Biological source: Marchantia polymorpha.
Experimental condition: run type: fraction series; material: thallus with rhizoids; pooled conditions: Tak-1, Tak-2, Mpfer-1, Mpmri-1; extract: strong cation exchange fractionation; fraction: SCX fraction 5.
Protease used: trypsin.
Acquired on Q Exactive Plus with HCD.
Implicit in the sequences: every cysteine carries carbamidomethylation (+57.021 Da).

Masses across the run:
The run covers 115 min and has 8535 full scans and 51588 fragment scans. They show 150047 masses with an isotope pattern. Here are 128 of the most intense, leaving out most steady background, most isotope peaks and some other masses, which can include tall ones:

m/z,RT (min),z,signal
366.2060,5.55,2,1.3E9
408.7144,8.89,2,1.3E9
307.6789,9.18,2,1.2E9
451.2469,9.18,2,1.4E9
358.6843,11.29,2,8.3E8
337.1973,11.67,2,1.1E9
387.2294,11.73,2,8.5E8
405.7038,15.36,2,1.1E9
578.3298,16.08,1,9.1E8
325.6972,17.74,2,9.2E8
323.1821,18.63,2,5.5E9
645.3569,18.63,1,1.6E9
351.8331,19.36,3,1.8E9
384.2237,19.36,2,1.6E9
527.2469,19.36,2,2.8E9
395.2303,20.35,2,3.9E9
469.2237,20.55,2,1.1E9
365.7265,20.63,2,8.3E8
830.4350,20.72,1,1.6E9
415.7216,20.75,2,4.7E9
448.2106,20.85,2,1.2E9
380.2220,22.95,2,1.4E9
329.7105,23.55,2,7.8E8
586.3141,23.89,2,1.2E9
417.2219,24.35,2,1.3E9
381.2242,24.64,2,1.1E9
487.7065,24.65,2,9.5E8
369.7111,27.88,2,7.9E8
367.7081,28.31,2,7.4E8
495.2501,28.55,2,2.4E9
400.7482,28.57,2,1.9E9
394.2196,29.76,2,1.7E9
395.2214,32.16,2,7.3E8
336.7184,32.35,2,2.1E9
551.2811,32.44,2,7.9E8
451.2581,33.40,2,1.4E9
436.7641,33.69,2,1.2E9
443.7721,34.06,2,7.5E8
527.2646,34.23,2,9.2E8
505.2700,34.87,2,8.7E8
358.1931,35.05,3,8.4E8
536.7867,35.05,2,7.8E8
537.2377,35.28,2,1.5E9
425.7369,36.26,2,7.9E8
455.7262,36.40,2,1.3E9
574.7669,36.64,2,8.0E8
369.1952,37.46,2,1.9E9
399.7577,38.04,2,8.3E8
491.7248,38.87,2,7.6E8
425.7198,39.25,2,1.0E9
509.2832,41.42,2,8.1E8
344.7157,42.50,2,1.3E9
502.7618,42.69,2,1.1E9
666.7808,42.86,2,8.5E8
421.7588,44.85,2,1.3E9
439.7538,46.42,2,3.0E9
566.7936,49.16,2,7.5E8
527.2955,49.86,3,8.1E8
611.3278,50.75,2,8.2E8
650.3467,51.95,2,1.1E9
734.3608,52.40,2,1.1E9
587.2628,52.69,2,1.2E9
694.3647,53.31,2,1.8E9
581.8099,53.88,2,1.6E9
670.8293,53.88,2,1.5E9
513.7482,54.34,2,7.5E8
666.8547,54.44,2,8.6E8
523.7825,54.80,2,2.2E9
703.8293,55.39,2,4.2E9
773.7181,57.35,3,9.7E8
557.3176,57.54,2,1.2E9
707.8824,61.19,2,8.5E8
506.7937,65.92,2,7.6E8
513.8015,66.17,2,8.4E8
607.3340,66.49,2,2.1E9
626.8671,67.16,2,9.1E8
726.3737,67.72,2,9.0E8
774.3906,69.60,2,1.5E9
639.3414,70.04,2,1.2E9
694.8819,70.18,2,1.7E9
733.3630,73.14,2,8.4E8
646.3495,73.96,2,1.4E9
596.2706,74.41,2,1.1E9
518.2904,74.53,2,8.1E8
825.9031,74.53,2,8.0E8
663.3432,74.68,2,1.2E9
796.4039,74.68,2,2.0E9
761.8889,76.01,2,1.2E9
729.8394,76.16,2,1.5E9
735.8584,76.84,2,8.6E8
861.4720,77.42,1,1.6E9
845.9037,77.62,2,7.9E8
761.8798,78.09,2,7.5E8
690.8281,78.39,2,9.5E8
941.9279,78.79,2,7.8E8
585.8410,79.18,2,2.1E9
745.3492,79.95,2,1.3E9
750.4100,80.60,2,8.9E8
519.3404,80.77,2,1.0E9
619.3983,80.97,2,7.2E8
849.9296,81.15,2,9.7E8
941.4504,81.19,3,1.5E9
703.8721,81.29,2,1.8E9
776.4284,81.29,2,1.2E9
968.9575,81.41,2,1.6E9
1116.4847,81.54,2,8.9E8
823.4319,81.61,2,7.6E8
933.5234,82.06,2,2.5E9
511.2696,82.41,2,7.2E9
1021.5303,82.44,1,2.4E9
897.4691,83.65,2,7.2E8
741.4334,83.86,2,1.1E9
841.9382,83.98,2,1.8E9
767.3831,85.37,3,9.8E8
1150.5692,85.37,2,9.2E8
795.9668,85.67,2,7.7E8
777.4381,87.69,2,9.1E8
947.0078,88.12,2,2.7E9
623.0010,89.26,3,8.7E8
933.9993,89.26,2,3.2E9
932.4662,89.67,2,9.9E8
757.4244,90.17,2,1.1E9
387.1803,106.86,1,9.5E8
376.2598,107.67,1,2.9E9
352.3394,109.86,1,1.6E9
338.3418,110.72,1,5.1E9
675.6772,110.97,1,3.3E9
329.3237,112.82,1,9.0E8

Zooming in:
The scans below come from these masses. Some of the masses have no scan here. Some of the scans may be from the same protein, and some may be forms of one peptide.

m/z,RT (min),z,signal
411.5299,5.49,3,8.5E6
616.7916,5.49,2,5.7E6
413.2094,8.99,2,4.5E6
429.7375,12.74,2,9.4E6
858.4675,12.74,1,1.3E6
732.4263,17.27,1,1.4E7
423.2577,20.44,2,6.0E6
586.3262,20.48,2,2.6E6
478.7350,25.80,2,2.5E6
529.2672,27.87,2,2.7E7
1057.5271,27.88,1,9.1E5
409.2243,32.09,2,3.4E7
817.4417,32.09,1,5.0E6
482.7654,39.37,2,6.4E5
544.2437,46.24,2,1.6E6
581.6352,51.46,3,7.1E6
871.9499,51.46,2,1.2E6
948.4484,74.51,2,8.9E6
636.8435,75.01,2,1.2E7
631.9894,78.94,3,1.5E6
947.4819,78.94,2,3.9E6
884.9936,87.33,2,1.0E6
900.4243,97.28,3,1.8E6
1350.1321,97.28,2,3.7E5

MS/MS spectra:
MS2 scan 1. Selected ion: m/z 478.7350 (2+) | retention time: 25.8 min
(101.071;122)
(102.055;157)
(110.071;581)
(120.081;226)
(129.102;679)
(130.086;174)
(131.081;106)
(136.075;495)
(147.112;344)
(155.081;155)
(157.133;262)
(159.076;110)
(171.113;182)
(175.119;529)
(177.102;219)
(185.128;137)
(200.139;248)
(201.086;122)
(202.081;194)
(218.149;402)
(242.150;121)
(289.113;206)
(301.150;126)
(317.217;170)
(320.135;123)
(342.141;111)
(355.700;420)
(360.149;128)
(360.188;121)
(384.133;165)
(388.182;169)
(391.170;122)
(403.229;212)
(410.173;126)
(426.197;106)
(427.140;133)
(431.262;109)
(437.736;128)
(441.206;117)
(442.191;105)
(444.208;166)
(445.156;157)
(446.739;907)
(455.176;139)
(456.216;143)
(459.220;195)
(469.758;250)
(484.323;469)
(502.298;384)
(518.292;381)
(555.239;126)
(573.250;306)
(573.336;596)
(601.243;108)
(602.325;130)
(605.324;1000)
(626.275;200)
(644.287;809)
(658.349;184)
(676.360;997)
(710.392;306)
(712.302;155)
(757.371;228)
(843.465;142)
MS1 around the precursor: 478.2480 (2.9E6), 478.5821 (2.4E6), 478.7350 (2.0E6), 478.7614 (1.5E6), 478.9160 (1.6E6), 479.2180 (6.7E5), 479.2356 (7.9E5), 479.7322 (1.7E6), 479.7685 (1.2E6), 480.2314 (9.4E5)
Peak identities: 101.071 [Imm-Q], 110.071 [Imm-H], 129.102 [y1-H2O], 130.086 [y1-NH3], 147.112 [y1], 317.217 [y3], 320.135 [b3-CH4SO], 355.700 [y6²⁺], 384.133 [b3], 573.336 [y5], 710.392 [y6]
Plausible peptides: {"(ac)-M(ox)GHQQLGK": 0.35}
From: Nucleolus and neural progenitor protein-like N-terminal domain-containing protein (Mp_3g21330, A0AAF6B374), if the peptide is right
Probable second peptide in the scan: AKEDEALASSNVAK, 3+, precursor 478.25. Ions: 200.139 [b2], 218.149 [y2], 431.262 [y4], 444.208 [b4], 518.292 [y5], 573.250 [b5], 605.324 [y6], 644.287 [b6], 676.360 [y7], 757.371 [b7]

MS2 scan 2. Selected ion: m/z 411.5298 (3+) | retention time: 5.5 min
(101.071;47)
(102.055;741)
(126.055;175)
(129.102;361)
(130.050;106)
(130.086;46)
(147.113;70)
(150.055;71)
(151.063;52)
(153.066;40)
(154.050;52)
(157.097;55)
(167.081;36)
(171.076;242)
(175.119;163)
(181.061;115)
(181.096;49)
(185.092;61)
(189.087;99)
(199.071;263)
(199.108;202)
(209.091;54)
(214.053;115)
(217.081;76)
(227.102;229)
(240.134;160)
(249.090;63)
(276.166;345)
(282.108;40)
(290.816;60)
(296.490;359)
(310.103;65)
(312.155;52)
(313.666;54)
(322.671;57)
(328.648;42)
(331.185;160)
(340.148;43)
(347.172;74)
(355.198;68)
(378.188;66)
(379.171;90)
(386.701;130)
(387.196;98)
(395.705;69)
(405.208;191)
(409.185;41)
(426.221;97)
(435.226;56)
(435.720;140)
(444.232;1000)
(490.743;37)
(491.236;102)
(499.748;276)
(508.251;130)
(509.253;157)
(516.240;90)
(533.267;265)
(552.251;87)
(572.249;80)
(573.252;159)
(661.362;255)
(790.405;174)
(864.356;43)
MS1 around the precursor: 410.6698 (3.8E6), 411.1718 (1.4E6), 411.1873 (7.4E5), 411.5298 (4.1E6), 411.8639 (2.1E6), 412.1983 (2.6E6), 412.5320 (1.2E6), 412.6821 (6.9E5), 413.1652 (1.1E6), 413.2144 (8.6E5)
Peak identities: 101.071 [Imm-Q], 102.055 [a1], 175.119 [y1], 189.087 [a2], 199.071 [b2-H2O], 199.108 [internal EP-CO], 209.091 [internal EP-H2O], 217.081 [b2], 227.102 [internal EP], 276.166 [y2], 296.490 [y7³⁺], 322.671 [y5-NH3²⁺], 331.185 [y5²⁺], 355.198 [internal PEK], 386.701 [y6-H2O²⁺], 387.196 [y3-H2O], 395.705 [y6²⁺], 405.208 [y3], 435.226 [y7-H2O²⁺], 435.720 [y7-NH3²⁺], 444.232 [y7²⁺], 499.748 [y8-H2O²⁺], 516.240 [y4-NH3], 533.267 [y4], 661.362 [y5], 790.405 [y6]
Plausible peptides: {"ESEPEKQETR": 0.99}
From: Cullin family profile domain-containing protein (AXG93_1175s1200, A0A176VMM1)

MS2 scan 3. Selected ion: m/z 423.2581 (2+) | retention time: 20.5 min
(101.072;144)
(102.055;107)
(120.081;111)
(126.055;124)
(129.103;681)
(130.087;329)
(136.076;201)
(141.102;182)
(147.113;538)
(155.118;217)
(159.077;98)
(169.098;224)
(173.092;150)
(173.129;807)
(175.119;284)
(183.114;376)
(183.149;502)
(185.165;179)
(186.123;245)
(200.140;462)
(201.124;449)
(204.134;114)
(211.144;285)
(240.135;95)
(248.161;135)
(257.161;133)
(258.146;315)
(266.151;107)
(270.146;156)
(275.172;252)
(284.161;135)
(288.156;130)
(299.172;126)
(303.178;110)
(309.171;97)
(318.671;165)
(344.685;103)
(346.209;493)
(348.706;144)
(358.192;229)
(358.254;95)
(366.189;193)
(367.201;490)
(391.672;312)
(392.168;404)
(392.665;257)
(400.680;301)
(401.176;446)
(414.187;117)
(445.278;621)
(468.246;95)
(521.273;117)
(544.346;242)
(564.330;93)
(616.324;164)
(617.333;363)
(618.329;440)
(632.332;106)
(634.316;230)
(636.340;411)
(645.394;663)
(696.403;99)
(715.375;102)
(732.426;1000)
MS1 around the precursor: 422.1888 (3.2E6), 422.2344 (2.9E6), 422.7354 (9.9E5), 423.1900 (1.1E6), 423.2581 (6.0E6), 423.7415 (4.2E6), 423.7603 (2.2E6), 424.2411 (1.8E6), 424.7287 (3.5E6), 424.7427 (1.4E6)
Peak identities: 101.072 [Imm-Q], 129.103 [y1-H2O], 130.087 [y1-NH3], 147.113 [y1], 173.129 [a2], 183.114 [b2-H2O], 201.124 [b2], 257.161 [y2-H2O], 258.146 [y2-NH3], 270.146 [internal STV-H2O], 275.172 [y2], 284.161 [b3-H2O], 288.156 [internal STV], 299.172 [internal VAQ], 346.209 [y3], 445.278 [y4], 544.346 [y5], 645.394 [y6], 732.426 [y7]
Plausible peptides: {"ISTVVAQK": 0.99}
From: Cullin family profile domain-containing protein (AXG93_1175s1200, A0A176VMM1)

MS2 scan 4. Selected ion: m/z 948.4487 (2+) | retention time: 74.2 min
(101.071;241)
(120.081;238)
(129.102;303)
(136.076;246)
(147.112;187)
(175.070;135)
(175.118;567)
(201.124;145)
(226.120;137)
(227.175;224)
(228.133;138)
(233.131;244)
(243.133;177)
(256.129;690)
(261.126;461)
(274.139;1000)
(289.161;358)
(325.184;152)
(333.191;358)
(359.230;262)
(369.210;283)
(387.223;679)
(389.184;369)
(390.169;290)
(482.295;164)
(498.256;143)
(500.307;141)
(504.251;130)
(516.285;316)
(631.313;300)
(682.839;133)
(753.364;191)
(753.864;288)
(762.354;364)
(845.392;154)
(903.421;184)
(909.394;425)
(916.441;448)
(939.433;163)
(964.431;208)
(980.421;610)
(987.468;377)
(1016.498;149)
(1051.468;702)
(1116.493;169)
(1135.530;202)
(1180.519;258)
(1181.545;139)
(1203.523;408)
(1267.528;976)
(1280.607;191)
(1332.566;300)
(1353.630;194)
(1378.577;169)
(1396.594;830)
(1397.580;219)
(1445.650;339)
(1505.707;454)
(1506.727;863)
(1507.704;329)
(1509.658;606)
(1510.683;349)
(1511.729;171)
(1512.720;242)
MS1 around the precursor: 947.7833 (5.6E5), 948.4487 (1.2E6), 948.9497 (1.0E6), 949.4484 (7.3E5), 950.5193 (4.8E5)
Peak identities: 101.071 [Imm-Q], 175.070 [b2], 175.118 [y1], 227.175 [internal IL], 228.133 [internal QV], 243.133 [internal LE], 256.129 [b3-H2O], 274.139 [b3], 289.161 [y2], 359.230 [a4], 369.210 [b4-H2O], 387.223 [b4], 482.295 [b5-H2O], 500.307 [b5], 516.285 [y4], 631.313 [y5], 762.354 [y6], 845.392 [y7-CH4SO], 909.394 [y7], 916.441 [prec-CH4SO²⁺], 939.433 [prec-H2O²⁺], 980.421 [y8], 987.468 [y9-CH4SO], 1051.468 [y9], 1180.519 [y10], 1267.528 [y11], 1378.577 [y12-H2O], 1396.594 [y12], 1509.658 [y13]
Plausible peptides: {"SSVILESEAAM(ox)MDQVNR": 0.95}
From: Band 7 domain-containing protein (AXG93_4485s1080, A0A176WH56)

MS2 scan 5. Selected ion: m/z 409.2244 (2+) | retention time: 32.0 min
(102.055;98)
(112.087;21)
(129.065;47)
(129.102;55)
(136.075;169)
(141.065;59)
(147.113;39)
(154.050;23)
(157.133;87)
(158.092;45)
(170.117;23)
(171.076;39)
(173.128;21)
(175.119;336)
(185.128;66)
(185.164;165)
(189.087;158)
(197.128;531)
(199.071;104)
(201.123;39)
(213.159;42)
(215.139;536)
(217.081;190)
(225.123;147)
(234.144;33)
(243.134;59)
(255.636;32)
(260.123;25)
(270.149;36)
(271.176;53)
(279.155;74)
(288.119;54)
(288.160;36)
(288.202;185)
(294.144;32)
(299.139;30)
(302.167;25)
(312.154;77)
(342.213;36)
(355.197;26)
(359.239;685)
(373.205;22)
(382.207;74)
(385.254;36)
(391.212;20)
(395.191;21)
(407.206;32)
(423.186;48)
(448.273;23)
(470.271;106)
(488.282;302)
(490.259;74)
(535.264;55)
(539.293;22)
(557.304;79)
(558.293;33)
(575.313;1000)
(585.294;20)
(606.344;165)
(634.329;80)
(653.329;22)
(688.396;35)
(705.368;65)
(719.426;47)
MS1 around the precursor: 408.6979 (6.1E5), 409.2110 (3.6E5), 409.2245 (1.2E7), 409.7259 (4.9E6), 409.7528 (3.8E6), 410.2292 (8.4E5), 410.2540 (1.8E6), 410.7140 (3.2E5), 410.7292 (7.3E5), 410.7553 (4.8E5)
Peak identities: 102.055 [a1], 112.087 [Imm-R-NH3], 157.133 [internal AL-CO], 158.092 [y1-NH3], 173.128 [internal LS-CO], 175.119 [y1], 185.128 [internal AL], 189.087 [internal SE-CO], 199.071 [internal SE-H2O], 201.123 [internal LS], 215.139 [a2], 217.081 [internal SE], 225.123 [b2-H2O], 243.134 [b2], 271.176 [y2-NH3], 279.155 [y5-H2O²⁺], 288.119 [internal SEA], 288.160 [y5²⁺], 288.202 [y2], 302.167 [a3], 312.154 [b3-H2O], 342.213 [y3-NH3], 359.239 [y3], 470.271 [y4-H2O], 488.282 [y4], 557.304 [y5-H2O], 575.313 [y5], 688.396 [y6]
Plausible peptides: {"ELSEALR": 0.99}
From: Band 7 domain-containing protein (AXG93_4485s1080, A0A176WH56)

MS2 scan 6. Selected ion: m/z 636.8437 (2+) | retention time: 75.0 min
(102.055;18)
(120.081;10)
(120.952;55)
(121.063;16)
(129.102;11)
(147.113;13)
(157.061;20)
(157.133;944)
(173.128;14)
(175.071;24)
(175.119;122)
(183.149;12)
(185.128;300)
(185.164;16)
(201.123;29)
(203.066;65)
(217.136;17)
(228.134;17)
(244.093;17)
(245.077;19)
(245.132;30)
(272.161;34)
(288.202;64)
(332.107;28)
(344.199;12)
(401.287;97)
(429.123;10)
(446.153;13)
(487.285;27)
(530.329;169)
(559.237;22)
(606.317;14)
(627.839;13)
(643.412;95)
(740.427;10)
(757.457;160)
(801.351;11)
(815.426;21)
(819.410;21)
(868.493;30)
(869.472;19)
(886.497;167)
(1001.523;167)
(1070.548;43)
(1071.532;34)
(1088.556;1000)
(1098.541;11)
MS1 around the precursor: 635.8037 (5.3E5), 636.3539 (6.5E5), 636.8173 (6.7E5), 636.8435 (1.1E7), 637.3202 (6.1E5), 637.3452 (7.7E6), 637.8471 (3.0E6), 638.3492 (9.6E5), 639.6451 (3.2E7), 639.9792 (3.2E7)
Peak identities: 102.055 [Imm-E], 157.133 [a2], 173.128 [internal IS-CO], 175.071 [internal SD-CO], 175.119 [y1], 185.128 [b2], 201.123 [internal IS], 203.066 [internal SD], 228.134 [internal NL], 244.093 [internal EN], 245.077 [internal DE], 272.161 [b3], 288.202 [y2], 332.107 [internal SDE], 401.287 [y3], 446.153 [internal SDEN], 530.329 [y4], 627.839 [prec-H2O²⁺], 643.412 [y5], 740.427 [y6-NH3], 757.457 [y6], 868.493 [y7-H2O], 869.472 [y7-NH3], 886.497 [y7], 1001.523 [y8], 1070.548 [y9-H2O], 1071.532 [y9-NH3], 1088.556 [y9]
Plausible peptides: {"AISDENLELLR": 0.99}
From: Chaperonin-like RbcX protein (AXG93_4360s1180, A0A176W1C3)

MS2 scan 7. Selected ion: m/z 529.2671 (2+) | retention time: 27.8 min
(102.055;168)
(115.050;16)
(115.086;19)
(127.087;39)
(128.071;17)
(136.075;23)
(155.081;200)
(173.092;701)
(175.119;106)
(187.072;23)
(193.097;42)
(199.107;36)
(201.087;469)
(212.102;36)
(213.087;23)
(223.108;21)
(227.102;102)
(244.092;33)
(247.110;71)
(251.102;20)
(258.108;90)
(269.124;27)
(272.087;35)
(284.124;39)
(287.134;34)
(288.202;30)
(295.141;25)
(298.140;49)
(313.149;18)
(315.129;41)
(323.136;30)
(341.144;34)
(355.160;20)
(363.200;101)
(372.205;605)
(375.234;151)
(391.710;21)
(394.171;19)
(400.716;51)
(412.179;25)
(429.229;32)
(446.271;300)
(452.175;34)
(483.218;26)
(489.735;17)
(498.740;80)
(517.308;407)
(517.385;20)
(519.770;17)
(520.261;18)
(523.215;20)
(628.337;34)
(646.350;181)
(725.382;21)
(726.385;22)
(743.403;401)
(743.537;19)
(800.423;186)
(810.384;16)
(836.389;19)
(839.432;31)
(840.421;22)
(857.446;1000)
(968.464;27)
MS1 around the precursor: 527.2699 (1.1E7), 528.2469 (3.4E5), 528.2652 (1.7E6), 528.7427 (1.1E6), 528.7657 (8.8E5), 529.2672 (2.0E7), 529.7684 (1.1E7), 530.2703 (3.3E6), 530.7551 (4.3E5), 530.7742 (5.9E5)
Peak identities: 102.055 [Imm-E], 115.050 [internal GG], 127.087 [internal GP-CO], 155.081 [internal GP], 173.092 [a2], 175.119 [y1], 187.072 [internal EG], 199.107 [internal PE-CO], 201.087 [b2], 212.102 [internal GGP], 227.102 [internal PE], 244.092 [internal EGG], 258.108 [b3], 284.124 [internal GPE], 287.134 [a4], 288.202 [y2], 298.140 [internal PEA], 315.129 [b4], 341.144 [internal EGGP], 355.160 [internal GPEA], 363.200 [y7-H2O²⁺], 372.205 [y7²⁺], 375.234 [y3], 391.710 [y8-H2O²⁺], 394.171 [b5-H2O], 400.716 [y8²⁺], 412.179 [b5], 429.229 [y9²⁺], 446.271 [y4], 517.308 [y5], 520.261 [prec-H2O²⁺], 523.215 [b6-H2O], 628.337 [y6-H2O], 646.350 [y6], 743.403 [y7], 800.423 [y8], 839.432 [y9-H2O], 840.421 [y9-NH3], 857.446 [y9]
Plausible peptides: {"AEGGPEAASLR": 0.99}
From: Band 7 domain-containing protein (AXG93_4485s1080, A0A176WH56)

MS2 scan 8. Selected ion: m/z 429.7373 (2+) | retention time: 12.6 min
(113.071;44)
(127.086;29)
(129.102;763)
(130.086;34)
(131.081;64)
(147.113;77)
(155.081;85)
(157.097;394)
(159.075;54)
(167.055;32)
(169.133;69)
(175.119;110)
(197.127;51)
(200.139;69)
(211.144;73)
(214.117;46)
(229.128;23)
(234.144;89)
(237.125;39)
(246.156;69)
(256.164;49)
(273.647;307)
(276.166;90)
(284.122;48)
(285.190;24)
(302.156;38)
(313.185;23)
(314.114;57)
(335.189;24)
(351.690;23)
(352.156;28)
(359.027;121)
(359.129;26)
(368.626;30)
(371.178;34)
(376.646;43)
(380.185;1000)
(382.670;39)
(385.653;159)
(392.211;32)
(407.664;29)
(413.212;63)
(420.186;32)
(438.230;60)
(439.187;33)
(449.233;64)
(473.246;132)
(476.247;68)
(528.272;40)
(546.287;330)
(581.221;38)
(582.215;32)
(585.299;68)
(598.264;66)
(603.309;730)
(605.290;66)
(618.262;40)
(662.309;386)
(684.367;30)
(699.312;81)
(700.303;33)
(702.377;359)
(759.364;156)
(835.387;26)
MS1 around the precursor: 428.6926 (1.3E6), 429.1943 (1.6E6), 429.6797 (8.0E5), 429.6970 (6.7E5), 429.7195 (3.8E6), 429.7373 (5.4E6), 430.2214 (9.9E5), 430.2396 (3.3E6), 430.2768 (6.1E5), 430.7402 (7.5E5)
Peak identities: 127.086 [internal GP-CO], 129.102 [a2], 130.086 [y1-NH3], 131.081 [internal GT-CO], 147.113 [y1], 155.081 [internal GP], 157.097 [b2], 159.075 [internal GT], 234.144 [y2], 256.164 [b3], 273.647 [y6²⁺], 285.190 [a4], 302.156 [y7²⁺], 313.185 [b4], 335.189 [y3], 351.690 [y8²⁺], 392.211 [y4], 449.233 [y5], 528.272 [y6-H2O], 546.287 [y6], 585.299 [y7-H2O], 603.309 [y7], 684.367 [y8-H2O], 702.377 [y8]
Plausible peptides: {"GVVGPGGTSK": 0.99}
From: Band 7 domain-containing protein (AXG93_4485s1080, A0A176WH56)
Probable second peptide in the scan: VPGETEAR, 2+, precursor 429.72. Ions: 175.119 [y1], 197.127 [b2], 246.156 [y2], 476.247 [y4], 605.290 [y5], 662.309 [y6], 759.364 [y7]

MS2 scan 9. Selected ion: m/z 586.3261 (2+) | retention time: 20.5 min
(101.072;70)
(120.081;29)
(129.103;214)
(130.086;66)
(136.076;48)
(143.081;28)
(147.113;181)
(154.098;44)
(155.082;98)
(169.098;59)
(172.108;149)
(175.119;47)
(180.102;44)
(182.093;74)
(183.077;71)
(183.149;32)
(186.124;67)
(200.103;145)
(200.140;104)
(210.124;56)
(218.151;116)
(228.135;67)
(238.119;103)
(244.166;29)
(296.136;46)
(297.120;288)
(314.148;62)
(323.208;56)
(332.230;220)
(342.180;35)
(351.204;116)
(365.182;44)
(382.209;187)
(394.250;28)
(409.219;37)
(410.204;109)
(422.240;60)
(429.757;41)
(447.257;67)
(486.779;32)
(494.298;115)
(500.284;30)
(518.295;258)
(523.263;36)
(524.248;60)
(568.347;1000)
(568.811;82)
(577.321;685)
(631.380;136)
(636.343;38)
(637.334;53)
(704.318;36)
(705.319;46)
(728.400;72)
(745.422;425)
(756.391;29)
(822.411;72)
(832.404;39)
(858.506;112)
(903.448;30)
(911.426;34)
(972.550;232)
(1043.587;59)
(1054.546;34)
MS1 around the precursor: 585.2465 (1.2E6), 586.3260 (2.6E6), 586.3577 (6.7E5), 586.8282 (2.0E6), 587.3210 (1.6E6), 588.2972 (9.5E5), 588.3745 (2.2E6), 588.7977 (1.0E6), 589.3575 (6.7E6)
Peak identities: 101.072 [a1], 129.103 [y1-H2O], 130.086 [y1-NH3], 147.113 [y1], 172.108 [a2], 182.093 [b2-H2O], 183.077 [b2-NH3], 186.124 [internal GK], 200.103 [b2], 200.140 [internal NI-CO], 228.135 [internal NI], 296.136 [b3-H2O], 297.120 [b3-NH3], 314.148 [b3], 332.230 [y3], 342.180 [internal NIN], 409.219 [b4-H2O], 410.204 [b4-NH3], 429.757 [y8²⁺], 447.257 [y4], 486.779 [y9²⁺], 500.284 [y5-H2O], 518.295 [y5], 523.263 [b5-H2O], 524.248 [b5-NH3], 577.321 [prec-H2O²⁺], 631.380 [y6], 636.343 [b6-H2O], 637.334 [b6-NH3], 728.400 [y7-NH3], 745.422 [y7], 822.411 [b8-H2O], 858.506 [y8], 972.550 [y9], 1043.587 [y10]
Plausible peptides: {"QANINIADGKK": 0.99}
From: Band 7 domain-containing protein (AXG93_4485s1080, A0A176WH56)

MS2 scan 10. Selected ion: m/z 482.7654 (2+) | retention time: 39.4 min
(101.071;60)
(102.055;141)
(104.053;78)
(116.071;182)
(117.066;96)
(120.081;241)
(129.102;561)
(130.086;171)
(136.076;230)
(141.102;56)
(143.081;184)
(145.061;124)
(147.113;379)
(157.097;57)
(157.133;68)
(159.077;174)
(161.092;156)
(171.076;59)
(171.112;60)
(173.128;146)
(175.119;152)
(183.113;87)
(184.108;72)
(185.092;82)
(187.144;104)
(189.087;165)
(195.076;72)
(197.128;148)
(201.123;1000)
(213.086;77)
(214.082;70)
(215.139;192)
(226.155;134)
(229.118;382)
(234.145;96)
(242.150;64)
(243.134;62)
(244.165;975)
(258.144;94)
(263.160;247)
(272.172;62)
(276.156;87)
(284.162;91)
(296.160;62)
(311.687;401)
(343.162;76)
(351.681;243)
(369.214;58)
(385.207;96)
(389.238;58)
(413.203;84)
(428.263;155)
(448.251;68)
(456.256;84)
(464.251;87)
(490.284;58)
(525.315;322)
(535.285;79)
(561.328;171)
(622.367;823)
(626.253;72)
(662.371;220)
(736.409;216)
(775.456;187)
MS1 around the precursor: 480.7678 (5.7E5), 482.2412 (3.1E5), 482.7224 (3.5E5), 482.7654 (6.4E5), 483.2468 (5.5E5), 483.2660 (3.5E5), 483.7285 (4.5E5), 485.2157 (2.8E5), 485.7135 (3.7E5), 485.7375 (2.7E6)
Peak identities: 175.119 [y1], 201.123 [a2], 229.118 [b2], 263.160 [y5²⁺], 311.687 [y6²⁺], 343.162 [b3], 428.263 [y4], 525.315 [y5], 622.367 [y6], 736.409 [y7]
Plausible peptides: {"DINPPPGVR": 0.75}
From: Band 7 domain-containing protein (AXG93_4485s1080, A0A176WH56), if the peptide is right

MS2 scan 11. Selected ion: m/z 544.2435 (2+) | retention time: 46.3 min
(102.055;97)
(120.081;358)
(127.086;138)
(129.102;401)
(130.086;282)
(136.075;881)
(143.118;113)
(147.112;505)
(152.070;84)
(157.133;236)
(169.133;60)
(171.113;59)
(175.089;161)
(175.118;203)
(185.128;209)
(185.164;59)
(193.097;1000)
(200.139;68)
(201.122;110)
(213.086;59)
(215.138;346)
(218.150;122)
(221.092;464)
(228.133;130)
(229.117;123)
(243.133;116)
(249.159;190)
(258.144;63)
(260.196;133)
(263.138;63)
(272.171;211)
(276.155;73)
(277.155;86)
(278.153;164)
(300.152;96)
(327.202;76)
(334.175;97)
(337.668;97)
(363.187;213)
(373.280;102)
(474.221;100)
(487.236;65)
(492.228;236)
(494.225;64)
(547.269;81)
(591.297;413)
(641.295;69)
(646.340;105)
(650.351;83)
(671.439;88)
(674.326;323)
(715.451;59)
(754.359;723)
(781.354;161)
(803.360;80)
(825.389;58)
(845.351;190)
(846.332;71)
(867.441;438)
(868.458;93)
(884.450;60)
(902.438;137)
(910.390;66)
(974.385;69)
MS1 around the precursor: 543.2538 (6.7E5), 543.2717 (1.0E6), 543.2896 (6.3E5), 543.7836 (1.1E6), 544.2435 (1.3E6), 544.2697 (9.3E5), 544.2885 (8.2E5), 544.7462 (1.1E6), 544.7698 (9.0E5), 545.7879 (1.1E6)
Peak identities: 102.055 [Imm-E], 120.081 [Imm-F], 129.102 [y1-H2O], 130.086 [y1-NH3], 147.112 [y1], 215.138 [a2], 243.133 [b2], 278.153 [y2], 300.152 [b3], 494.225 [y4], 641.295 [y5], 781.354 [y7-CH4SO], 845.351 [y7], 910.390 [y8-CH4SO], 974.385 [y8]
Plausible peptides: {"LEGM(ox)FTDMK": 0.99}
From: Cullin family profile domain-containing protein (AXG93_1175s1200, A0A176VMM1)
Probable second peptide in the scan: GYLYVESEK, 2+, precursor 544.27. Ions: 221.092 [b2], 276.155 [y2], 334.175 [b3], 363.187 [y3], 492.228 [y4], 591.297 [y5], 754.359 [y6], 867.441 [y7]

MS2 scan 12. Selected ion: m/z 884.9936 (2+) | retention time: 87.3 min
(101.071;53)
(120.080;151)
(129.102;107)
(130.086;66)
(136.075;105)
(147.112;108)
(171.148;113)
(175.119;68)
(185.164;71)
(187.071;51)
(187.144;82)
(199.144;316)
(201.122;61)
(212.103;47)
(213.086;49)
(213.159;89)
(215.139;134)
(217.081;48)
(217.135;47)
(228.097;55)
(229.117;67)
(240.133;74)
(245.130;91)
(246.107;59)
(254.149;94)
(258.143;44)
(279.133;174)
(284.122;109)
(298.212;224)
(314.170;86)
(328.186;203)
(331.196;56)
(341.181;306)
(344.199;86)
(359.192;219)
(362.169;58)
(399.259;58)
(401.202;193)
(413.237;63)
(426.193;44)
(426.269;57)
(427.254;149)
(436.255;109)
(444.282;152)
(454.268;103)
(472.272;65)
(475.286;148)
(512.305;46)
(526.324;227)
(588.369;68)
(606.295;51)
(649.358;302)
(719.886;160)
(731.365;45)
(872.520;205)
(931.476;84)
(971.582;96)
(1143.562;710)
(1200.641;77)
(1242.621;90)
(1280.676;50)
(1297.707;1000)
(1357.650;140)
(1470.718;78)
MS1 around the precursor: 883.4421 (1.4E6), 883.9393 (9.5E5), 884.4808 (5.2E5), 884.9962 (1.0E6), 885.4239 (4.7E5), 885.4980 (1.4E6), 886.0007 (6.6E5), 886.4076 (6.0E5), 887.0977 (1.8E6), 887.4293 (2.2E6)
Peak identities: 101.071 [Imm-Q], 129.102 [y1-H2O], 130.086 [y1-NH3], 147.112 [y1], 187.144 [a2], 215.139 [b2], 228.097 [internal TGS-H2O], 246.107 [internal TGS], 254.149 [b3-H2O], 258.143 [y2-NH3], 331.196 [a4], 341.181 [b4-H2O], 359.192 [b4], 444.282 [a5], 454.268 [b5-H2O], 472.272 [b5], 475.286 [y4], 588.369 [y5], 649.358 [y12²⁺], 872.520 [y8], 971.582 [y9], 1280.676 [y12-NH3], 1297.707 [y12]
Plausible peptides: {"LTGSLPNDVGNLLSLQK": 0.99}
From: non-specific serine/threonine protein kinase (AXG93_1783s1100, A0A176VDI6)

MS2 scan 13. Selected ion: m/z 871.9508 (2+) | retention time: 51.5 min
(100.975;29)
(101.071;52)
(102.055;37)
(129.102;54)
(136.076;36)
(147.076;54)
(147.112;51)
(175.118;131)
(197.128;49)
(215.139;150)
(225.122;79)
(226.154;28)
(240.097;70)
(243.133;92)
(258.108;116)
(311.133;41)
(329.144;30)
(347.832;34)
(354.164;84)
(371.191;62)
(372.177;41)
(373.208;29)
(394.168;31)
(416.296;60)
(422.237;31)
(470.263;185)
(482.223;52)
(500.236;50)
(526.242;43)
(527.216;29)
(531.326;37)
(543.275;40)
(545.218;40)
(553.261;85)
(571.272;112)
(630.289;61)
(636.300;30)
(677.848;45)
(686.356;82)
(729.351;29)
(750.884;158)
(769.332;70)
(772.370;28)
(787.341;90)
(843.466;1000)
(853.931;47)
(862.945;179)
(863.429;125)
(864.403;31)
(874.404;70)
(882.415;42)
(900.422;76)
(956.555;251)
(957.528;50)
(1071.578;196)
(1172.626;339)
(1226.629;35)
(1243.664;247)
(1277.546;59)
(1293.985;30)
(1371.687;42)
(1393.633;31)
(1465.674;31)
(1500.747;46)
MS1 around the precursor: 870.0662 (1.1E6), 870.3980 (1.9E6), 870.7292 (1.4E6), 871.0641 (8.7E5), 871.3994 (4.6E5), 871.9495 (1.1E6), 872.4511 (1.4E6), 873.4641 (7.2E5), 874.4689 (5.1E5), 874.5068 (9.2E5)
Peak identities: 101.071 [Imm-Q], 102.055 [a1], 175.118 [y1], 215.139 [a2], 225.122 [b2-H2O], 240.097 [internal EQ-H2O], 243.133 [b2], 258.108 [internal EQ], 311.133 [internal EQA-H2O], 329.144 [internal EQA], 354.164 [b3-H2O], 371.191 [internal IEQ], 372.177 [b3], 416.296 [y3], 422.237 [y7²⁺], 470.263 [y8-NH3²⁺], 482.223 [b4-H2O], 500.236 [b4], 531.326 [y4], 543.275 [a5], 553.261 [b5-H2O], 571.272 [b5], 677.848 [y12-NH3²⁺], 686.356 [y12²⁺], 750.884 [y13²⁺], 769.332 [b7-H2O], 787.341 [b7], 843.466 [y7], 862.945 [prec-H2O²⁺], 863.429 [prec-NH3²⁺], 882.415 [b8-H2O], 900.422 [b8], 956.555 [y8], 1071.578 [y9], 1172.626 [y10], 1226.629 [y11-NH3], 1243.664 [y11], 1500.747 [y13]
Plausible peptides: {"EIEQATDIPSQDLKR": 0.99}
From: Cullin family profile domain-containing protein (AXG93_1175s1200, A0A176VMM1)

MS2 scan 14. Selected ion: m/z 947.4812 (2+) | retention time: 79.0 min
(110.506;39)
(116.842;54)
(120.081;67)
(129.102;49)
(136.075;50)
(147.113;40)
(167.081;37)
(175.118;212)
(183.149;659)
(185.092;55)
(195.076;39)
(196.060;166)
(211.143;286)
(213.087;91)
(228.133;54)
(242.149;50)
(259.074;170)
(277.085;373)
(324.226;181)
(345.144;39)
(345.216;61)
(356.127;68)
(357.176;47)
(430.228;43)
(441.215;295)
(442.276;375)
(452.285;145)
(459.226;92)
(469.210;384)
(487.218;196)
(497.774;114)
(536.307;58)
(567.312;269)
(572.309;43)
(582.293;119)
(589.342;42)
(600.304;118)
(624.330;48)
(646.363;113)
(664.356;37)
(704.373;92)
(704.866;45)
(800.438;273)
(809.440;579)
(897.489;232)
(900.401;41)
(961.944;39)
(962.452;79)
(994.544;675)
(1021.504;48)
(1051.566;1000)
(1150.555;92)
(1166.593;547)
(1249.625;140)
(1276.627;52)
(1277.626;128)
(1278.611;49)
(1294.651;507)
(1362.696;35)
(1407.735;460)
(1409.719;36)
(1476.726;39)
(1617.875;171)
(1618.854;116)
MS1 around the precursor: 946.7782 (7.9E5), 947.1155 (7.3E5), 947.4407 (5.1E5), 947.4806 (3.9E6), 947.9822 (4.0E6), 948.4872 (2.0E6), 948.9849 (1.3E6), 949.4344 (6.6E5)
Peak identities: 120.081 [Imm-F], 175.118 [y1], 183.149 [internal PI-CO], 211.143 [internal PI], 213.087 [b2-CH4SO], 242.149 [internal LQ], 259.074 [b2-H2O], 277.085 [b2], 324.226 [internal PIL], 356.127 [b3-H2O], 357.176 [internal LQD], 442.276 [y4], 452.285 [internal PILQ], 459.226 [a4], 469.210 [b4-H2O], 487.218 [b4], 497.774 [y10²⁺], 536.307 [b5-CH4SO], 567.312 [internal PILQD], 572.309 [a5], 582.293 [b5-H2O], 589.342 [y5], 600.304 [b5], 624.330 [internal PILQDG], 646.363 [y6], 704.373 [y14²⁺], 800.438 [y8], 809.440 [y16²⁺], 897.489 [y9], 994.544 [y10], 1051.566 [y11], 1166.593 [y12], 1277.626 [y13-NH3], 1294.651 [y13], 1407.735 [y14], 1617.875 [y16]
Plausible peptides: {"EM(ox)PILQDGPPPGGFPAVR": 0.99}
From: NADH dehydrogenase [ubiquinone] 1 alpha subcomplex subunit 13 (AXG93_773s1000, A0A176WBV0)

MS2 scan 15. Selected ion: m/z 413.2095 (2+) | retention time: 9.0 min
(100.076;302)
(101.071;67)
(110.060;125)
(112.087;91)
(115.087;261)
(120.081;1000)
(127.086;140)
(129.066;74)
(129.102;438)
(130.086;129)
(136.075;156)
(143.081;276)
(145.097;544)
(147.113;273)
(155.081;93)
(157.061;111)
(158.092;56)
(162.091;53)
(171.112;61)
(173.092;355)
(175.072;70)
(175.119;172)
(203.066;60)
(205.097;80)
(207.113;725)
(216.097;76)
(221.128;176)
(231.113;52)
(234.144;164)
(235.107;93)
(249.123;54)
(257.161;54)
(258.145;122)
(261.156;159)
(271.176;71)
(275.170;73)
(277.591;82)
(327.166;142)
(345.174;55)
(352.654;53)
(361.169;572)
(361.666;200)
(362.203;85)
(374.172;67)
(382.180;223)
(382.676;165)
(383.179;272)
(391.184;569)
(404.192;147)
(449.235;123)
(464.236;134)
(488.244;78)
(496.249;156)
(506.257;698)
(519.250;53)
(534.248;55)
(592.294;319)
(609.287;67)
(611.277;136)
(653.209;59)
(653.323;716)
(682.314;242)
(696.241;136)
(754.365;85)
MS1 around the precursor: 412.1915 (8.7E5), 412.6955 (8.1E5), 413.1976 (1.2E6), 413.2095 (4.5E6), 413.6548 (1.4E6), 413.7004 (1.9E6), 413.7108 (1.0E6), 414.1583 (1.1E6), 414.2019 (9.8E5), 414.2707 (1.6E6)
Peak identities: 120.081 [Imm-F], 129.102 [y1-H2O], 130.086 [y1-NH3], 145.097 [a2], 147.113 [y1], 155.081 [b2-H2O], 173.092 [b2], 261.156 [y2], 327.166 [y6²⁺], 345.174 [y3-NH3], 362.203 [y3], 449.235 [y4], 488.244 [y5-H2O], 506.257 [y5], 653.323 [y6], 754.365 [y7]
Plausible peptides: {"ATFGSTNK": 0.99}
From: Cullin family profile domain-containing protein (AXG93_1175s1200, A0A176VMM1)

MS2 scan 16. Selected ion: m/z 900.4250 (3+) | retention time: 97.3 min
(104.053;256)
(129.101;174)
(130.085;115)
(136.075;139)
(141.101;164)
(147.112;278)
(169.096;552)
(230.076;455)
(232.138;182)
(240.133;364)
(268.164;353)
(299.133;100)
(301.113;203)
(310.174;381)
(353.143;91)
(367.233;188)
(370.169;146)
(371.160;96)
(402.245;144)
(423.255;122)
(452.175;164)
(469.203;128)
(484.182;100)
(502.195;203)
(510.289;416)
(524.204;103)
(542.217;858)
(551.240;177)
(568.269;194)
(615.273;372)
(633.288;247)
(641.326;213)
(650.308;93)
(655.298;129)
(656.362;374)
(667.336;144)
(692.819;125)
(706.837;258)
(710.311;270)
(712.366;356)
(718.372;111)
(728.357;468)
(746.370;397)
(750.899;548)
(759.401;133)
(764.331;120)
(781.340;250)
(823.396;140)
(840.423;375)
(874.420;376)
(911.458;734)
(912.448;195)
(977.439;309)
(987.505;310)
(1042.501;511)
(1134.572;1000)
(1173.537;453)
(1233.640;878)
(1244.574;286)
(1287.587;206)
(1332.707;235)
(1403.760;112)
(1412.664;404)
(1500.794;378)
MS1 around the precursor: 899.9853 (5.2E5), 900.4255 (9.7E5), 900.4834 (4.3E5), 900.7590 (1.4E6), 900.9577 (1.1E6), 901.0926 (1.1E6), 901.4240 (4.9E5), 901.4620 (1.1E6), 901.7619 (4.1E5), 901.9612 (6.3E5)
Peak identities: 104.053 [Imm-M], 129.101 [y1-H2O], 130.085 [y1-NH3], 136.075 [Imm-Y], 141.101 [internal PA-CO], 147.112 [y1], 169.096 [internal PA], 240.133 [internal PAA], 299.133 [internal PSN], 310.174 [y2], 370.169 [internal PSNA], 423.255 [y3], 502.195 [b5-H2O], 510.289 [y4], 542.217 [internal PSNAGD], 615.273 [b6-H2O], 633.288 [b6], 641.326 [y5], 706.837 [y13²⁺], 712.366 [y6], 718.372 [a7], 728.357 [b7-H2O], 746.370 [b7], 823.396 [y7-NH3], 840.423 [y7], 911.458 [y8], 912.448 [b9-H2O], 977.439 [y19²⁺], 1042.501 [y9], 1173.537 [y10], 1244.574 [y11], 1287.587 [b13], 1412.664 [y13]
Plausible peptides: {"EGTTMLLPSNAGDPAAMMAQAMSIYK": 0.99}
From: Band 7 domain-containing protein (AXG93_4485s1080, A0A176WH56)
Probable second peptide in the scan: DNAPAVVFIDELDAVGR, 2+, precursor 900.96. Ions: 230.076 [b2], 232.138 [y2], 301.113 [b3], 402.245 [y4], 469.203 [b5], 568.269 [b6], 667.336 [b7], 874.420 [y8], 987.505 [y9], 1134.572 [y10], 1233.640 [y11], 1332.707 [y12], 1500.794 [y14]

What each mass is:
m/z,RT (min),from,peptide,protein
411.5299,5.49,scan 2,ESEPEKQETR,Cullin family profile domain-containing protein (A0A176VMM1)
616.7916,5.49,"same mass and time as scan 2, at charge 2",ESEPEKQETR,Cullin family profile domain-containing protein (A0A176VMM1)
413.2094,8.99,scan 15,ATFGSTNK,Cullin family profile domain-containing protein (A0A176VMM1)
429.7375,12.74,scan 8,GVVGPGGTSK,Band 7 domain-containing protein (A0A176WH56)
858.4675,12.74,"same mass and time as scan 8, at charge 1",GVVGPGGTSK,Band 7 domain-containing protein (A0A176WH56)
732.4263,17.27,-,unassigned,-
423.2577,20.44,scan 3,ISTVVAQK,Cullin family profile domain-containing protein (A0A176VMM1)
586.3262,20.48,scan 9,QANINIADGKK,Band 7 domain-containing protein (A0A176WH56)
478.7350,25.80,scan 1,(ac)-M(ox)GHQQLGK (only a guess),"Nucleolus and neural progenitor protein-like N-terminal domain-containing protein (A0AAF6B374), if the peptide is right"
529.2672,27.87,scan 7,AEGGPEAASLR,Band 7 domain-containing protein (A0A176WH56)
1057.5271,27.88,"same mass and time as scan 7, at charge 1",AEGGPEAASLR,Band 7 domain-containing protein (A0A176WH56)
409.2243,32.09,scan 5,ELSEALR,Band 7 domain-containing protein (A0A176WH56)
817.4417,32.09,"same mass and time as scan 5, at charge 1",ELSEALR,Band 7 domain-containing protein (A0A176WH56)
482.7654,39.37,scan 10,DINPPPGVR (uncertain),"Band 7 domain-containing protein (A0A176WH56), if the peptide is right"
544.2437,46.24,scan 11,LEGM(ox)FTDMK,Cullin family profile domain-containing protein (A0A176VMM1)
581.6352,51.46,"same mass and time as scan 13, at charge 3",EIEQATDIPSQDLKR,Cullin family profile domain-containing protein (A0A176VMM1)
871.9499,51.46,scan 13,EIEQATDIPSQDLKR,Cullin family profile domain-containing protein (A0A176VMM1)
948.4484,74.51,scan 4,SSVILESEAAM(ox)MDQVNR,Band 7 domain-containing protein (A0A176WH56)
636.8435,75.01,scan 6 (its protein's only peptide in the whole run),AISDENLELLR,Chaperonin-like RbcX protein (A0A176W1C3) (rests on one peptide)
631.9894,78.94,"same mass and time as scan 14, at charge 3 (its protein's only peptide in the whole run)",EM(ox)PILQDGPPPGGFPAVR,NADH dehydrogenase [ubiquinone] 1 alpha subcomplex subunit 13 (A0A176WBV0) (rests on one peptide)
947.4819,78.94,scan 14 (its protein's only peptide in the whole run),EM(ox)PILQDGPPPGGFPAVR,NADH dehydrogenase [ubiquinone] 1 alpha subcomplex subunit 13 (A0A176WBV0) (rests on one peptide)
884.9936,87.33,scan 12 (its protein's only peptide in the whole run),LTGSLPNDVGNLLSLQK,non-specific serine/threonine protein kinase (A0A176VDI6) (rests on one peptide)
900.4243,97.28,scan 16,EGTTMLLPSNAGDPAAMMAQAMSIYK,Band 7 domain-containing protein (A0A176WH56)
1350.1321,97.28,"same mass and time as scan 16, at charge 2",EGTTMLLPSNAGDPAAMMAQAMSIYK,Band 7 domain-containing protein (A0A176WH56)

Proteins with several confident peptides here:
- Scans 2, 3, 11, 13 and 15: 5 peptides of Cullin family profile domain-containing protein (AXG93_1175s1200, A0A176VMM1). These scans cover residues 461-469, 557-564, 590-604 and 648-665 of its 741 residues.
- Scans 4, 5, 7, 8, 9 and 16: 6 peptides of Band 7 domain-containing protein (AXG93_4485s1080, A0A176WH56). These scans cover residues 334-361, 382-399 and 414-449 of its 528 residues. Scan 10 may belong here too.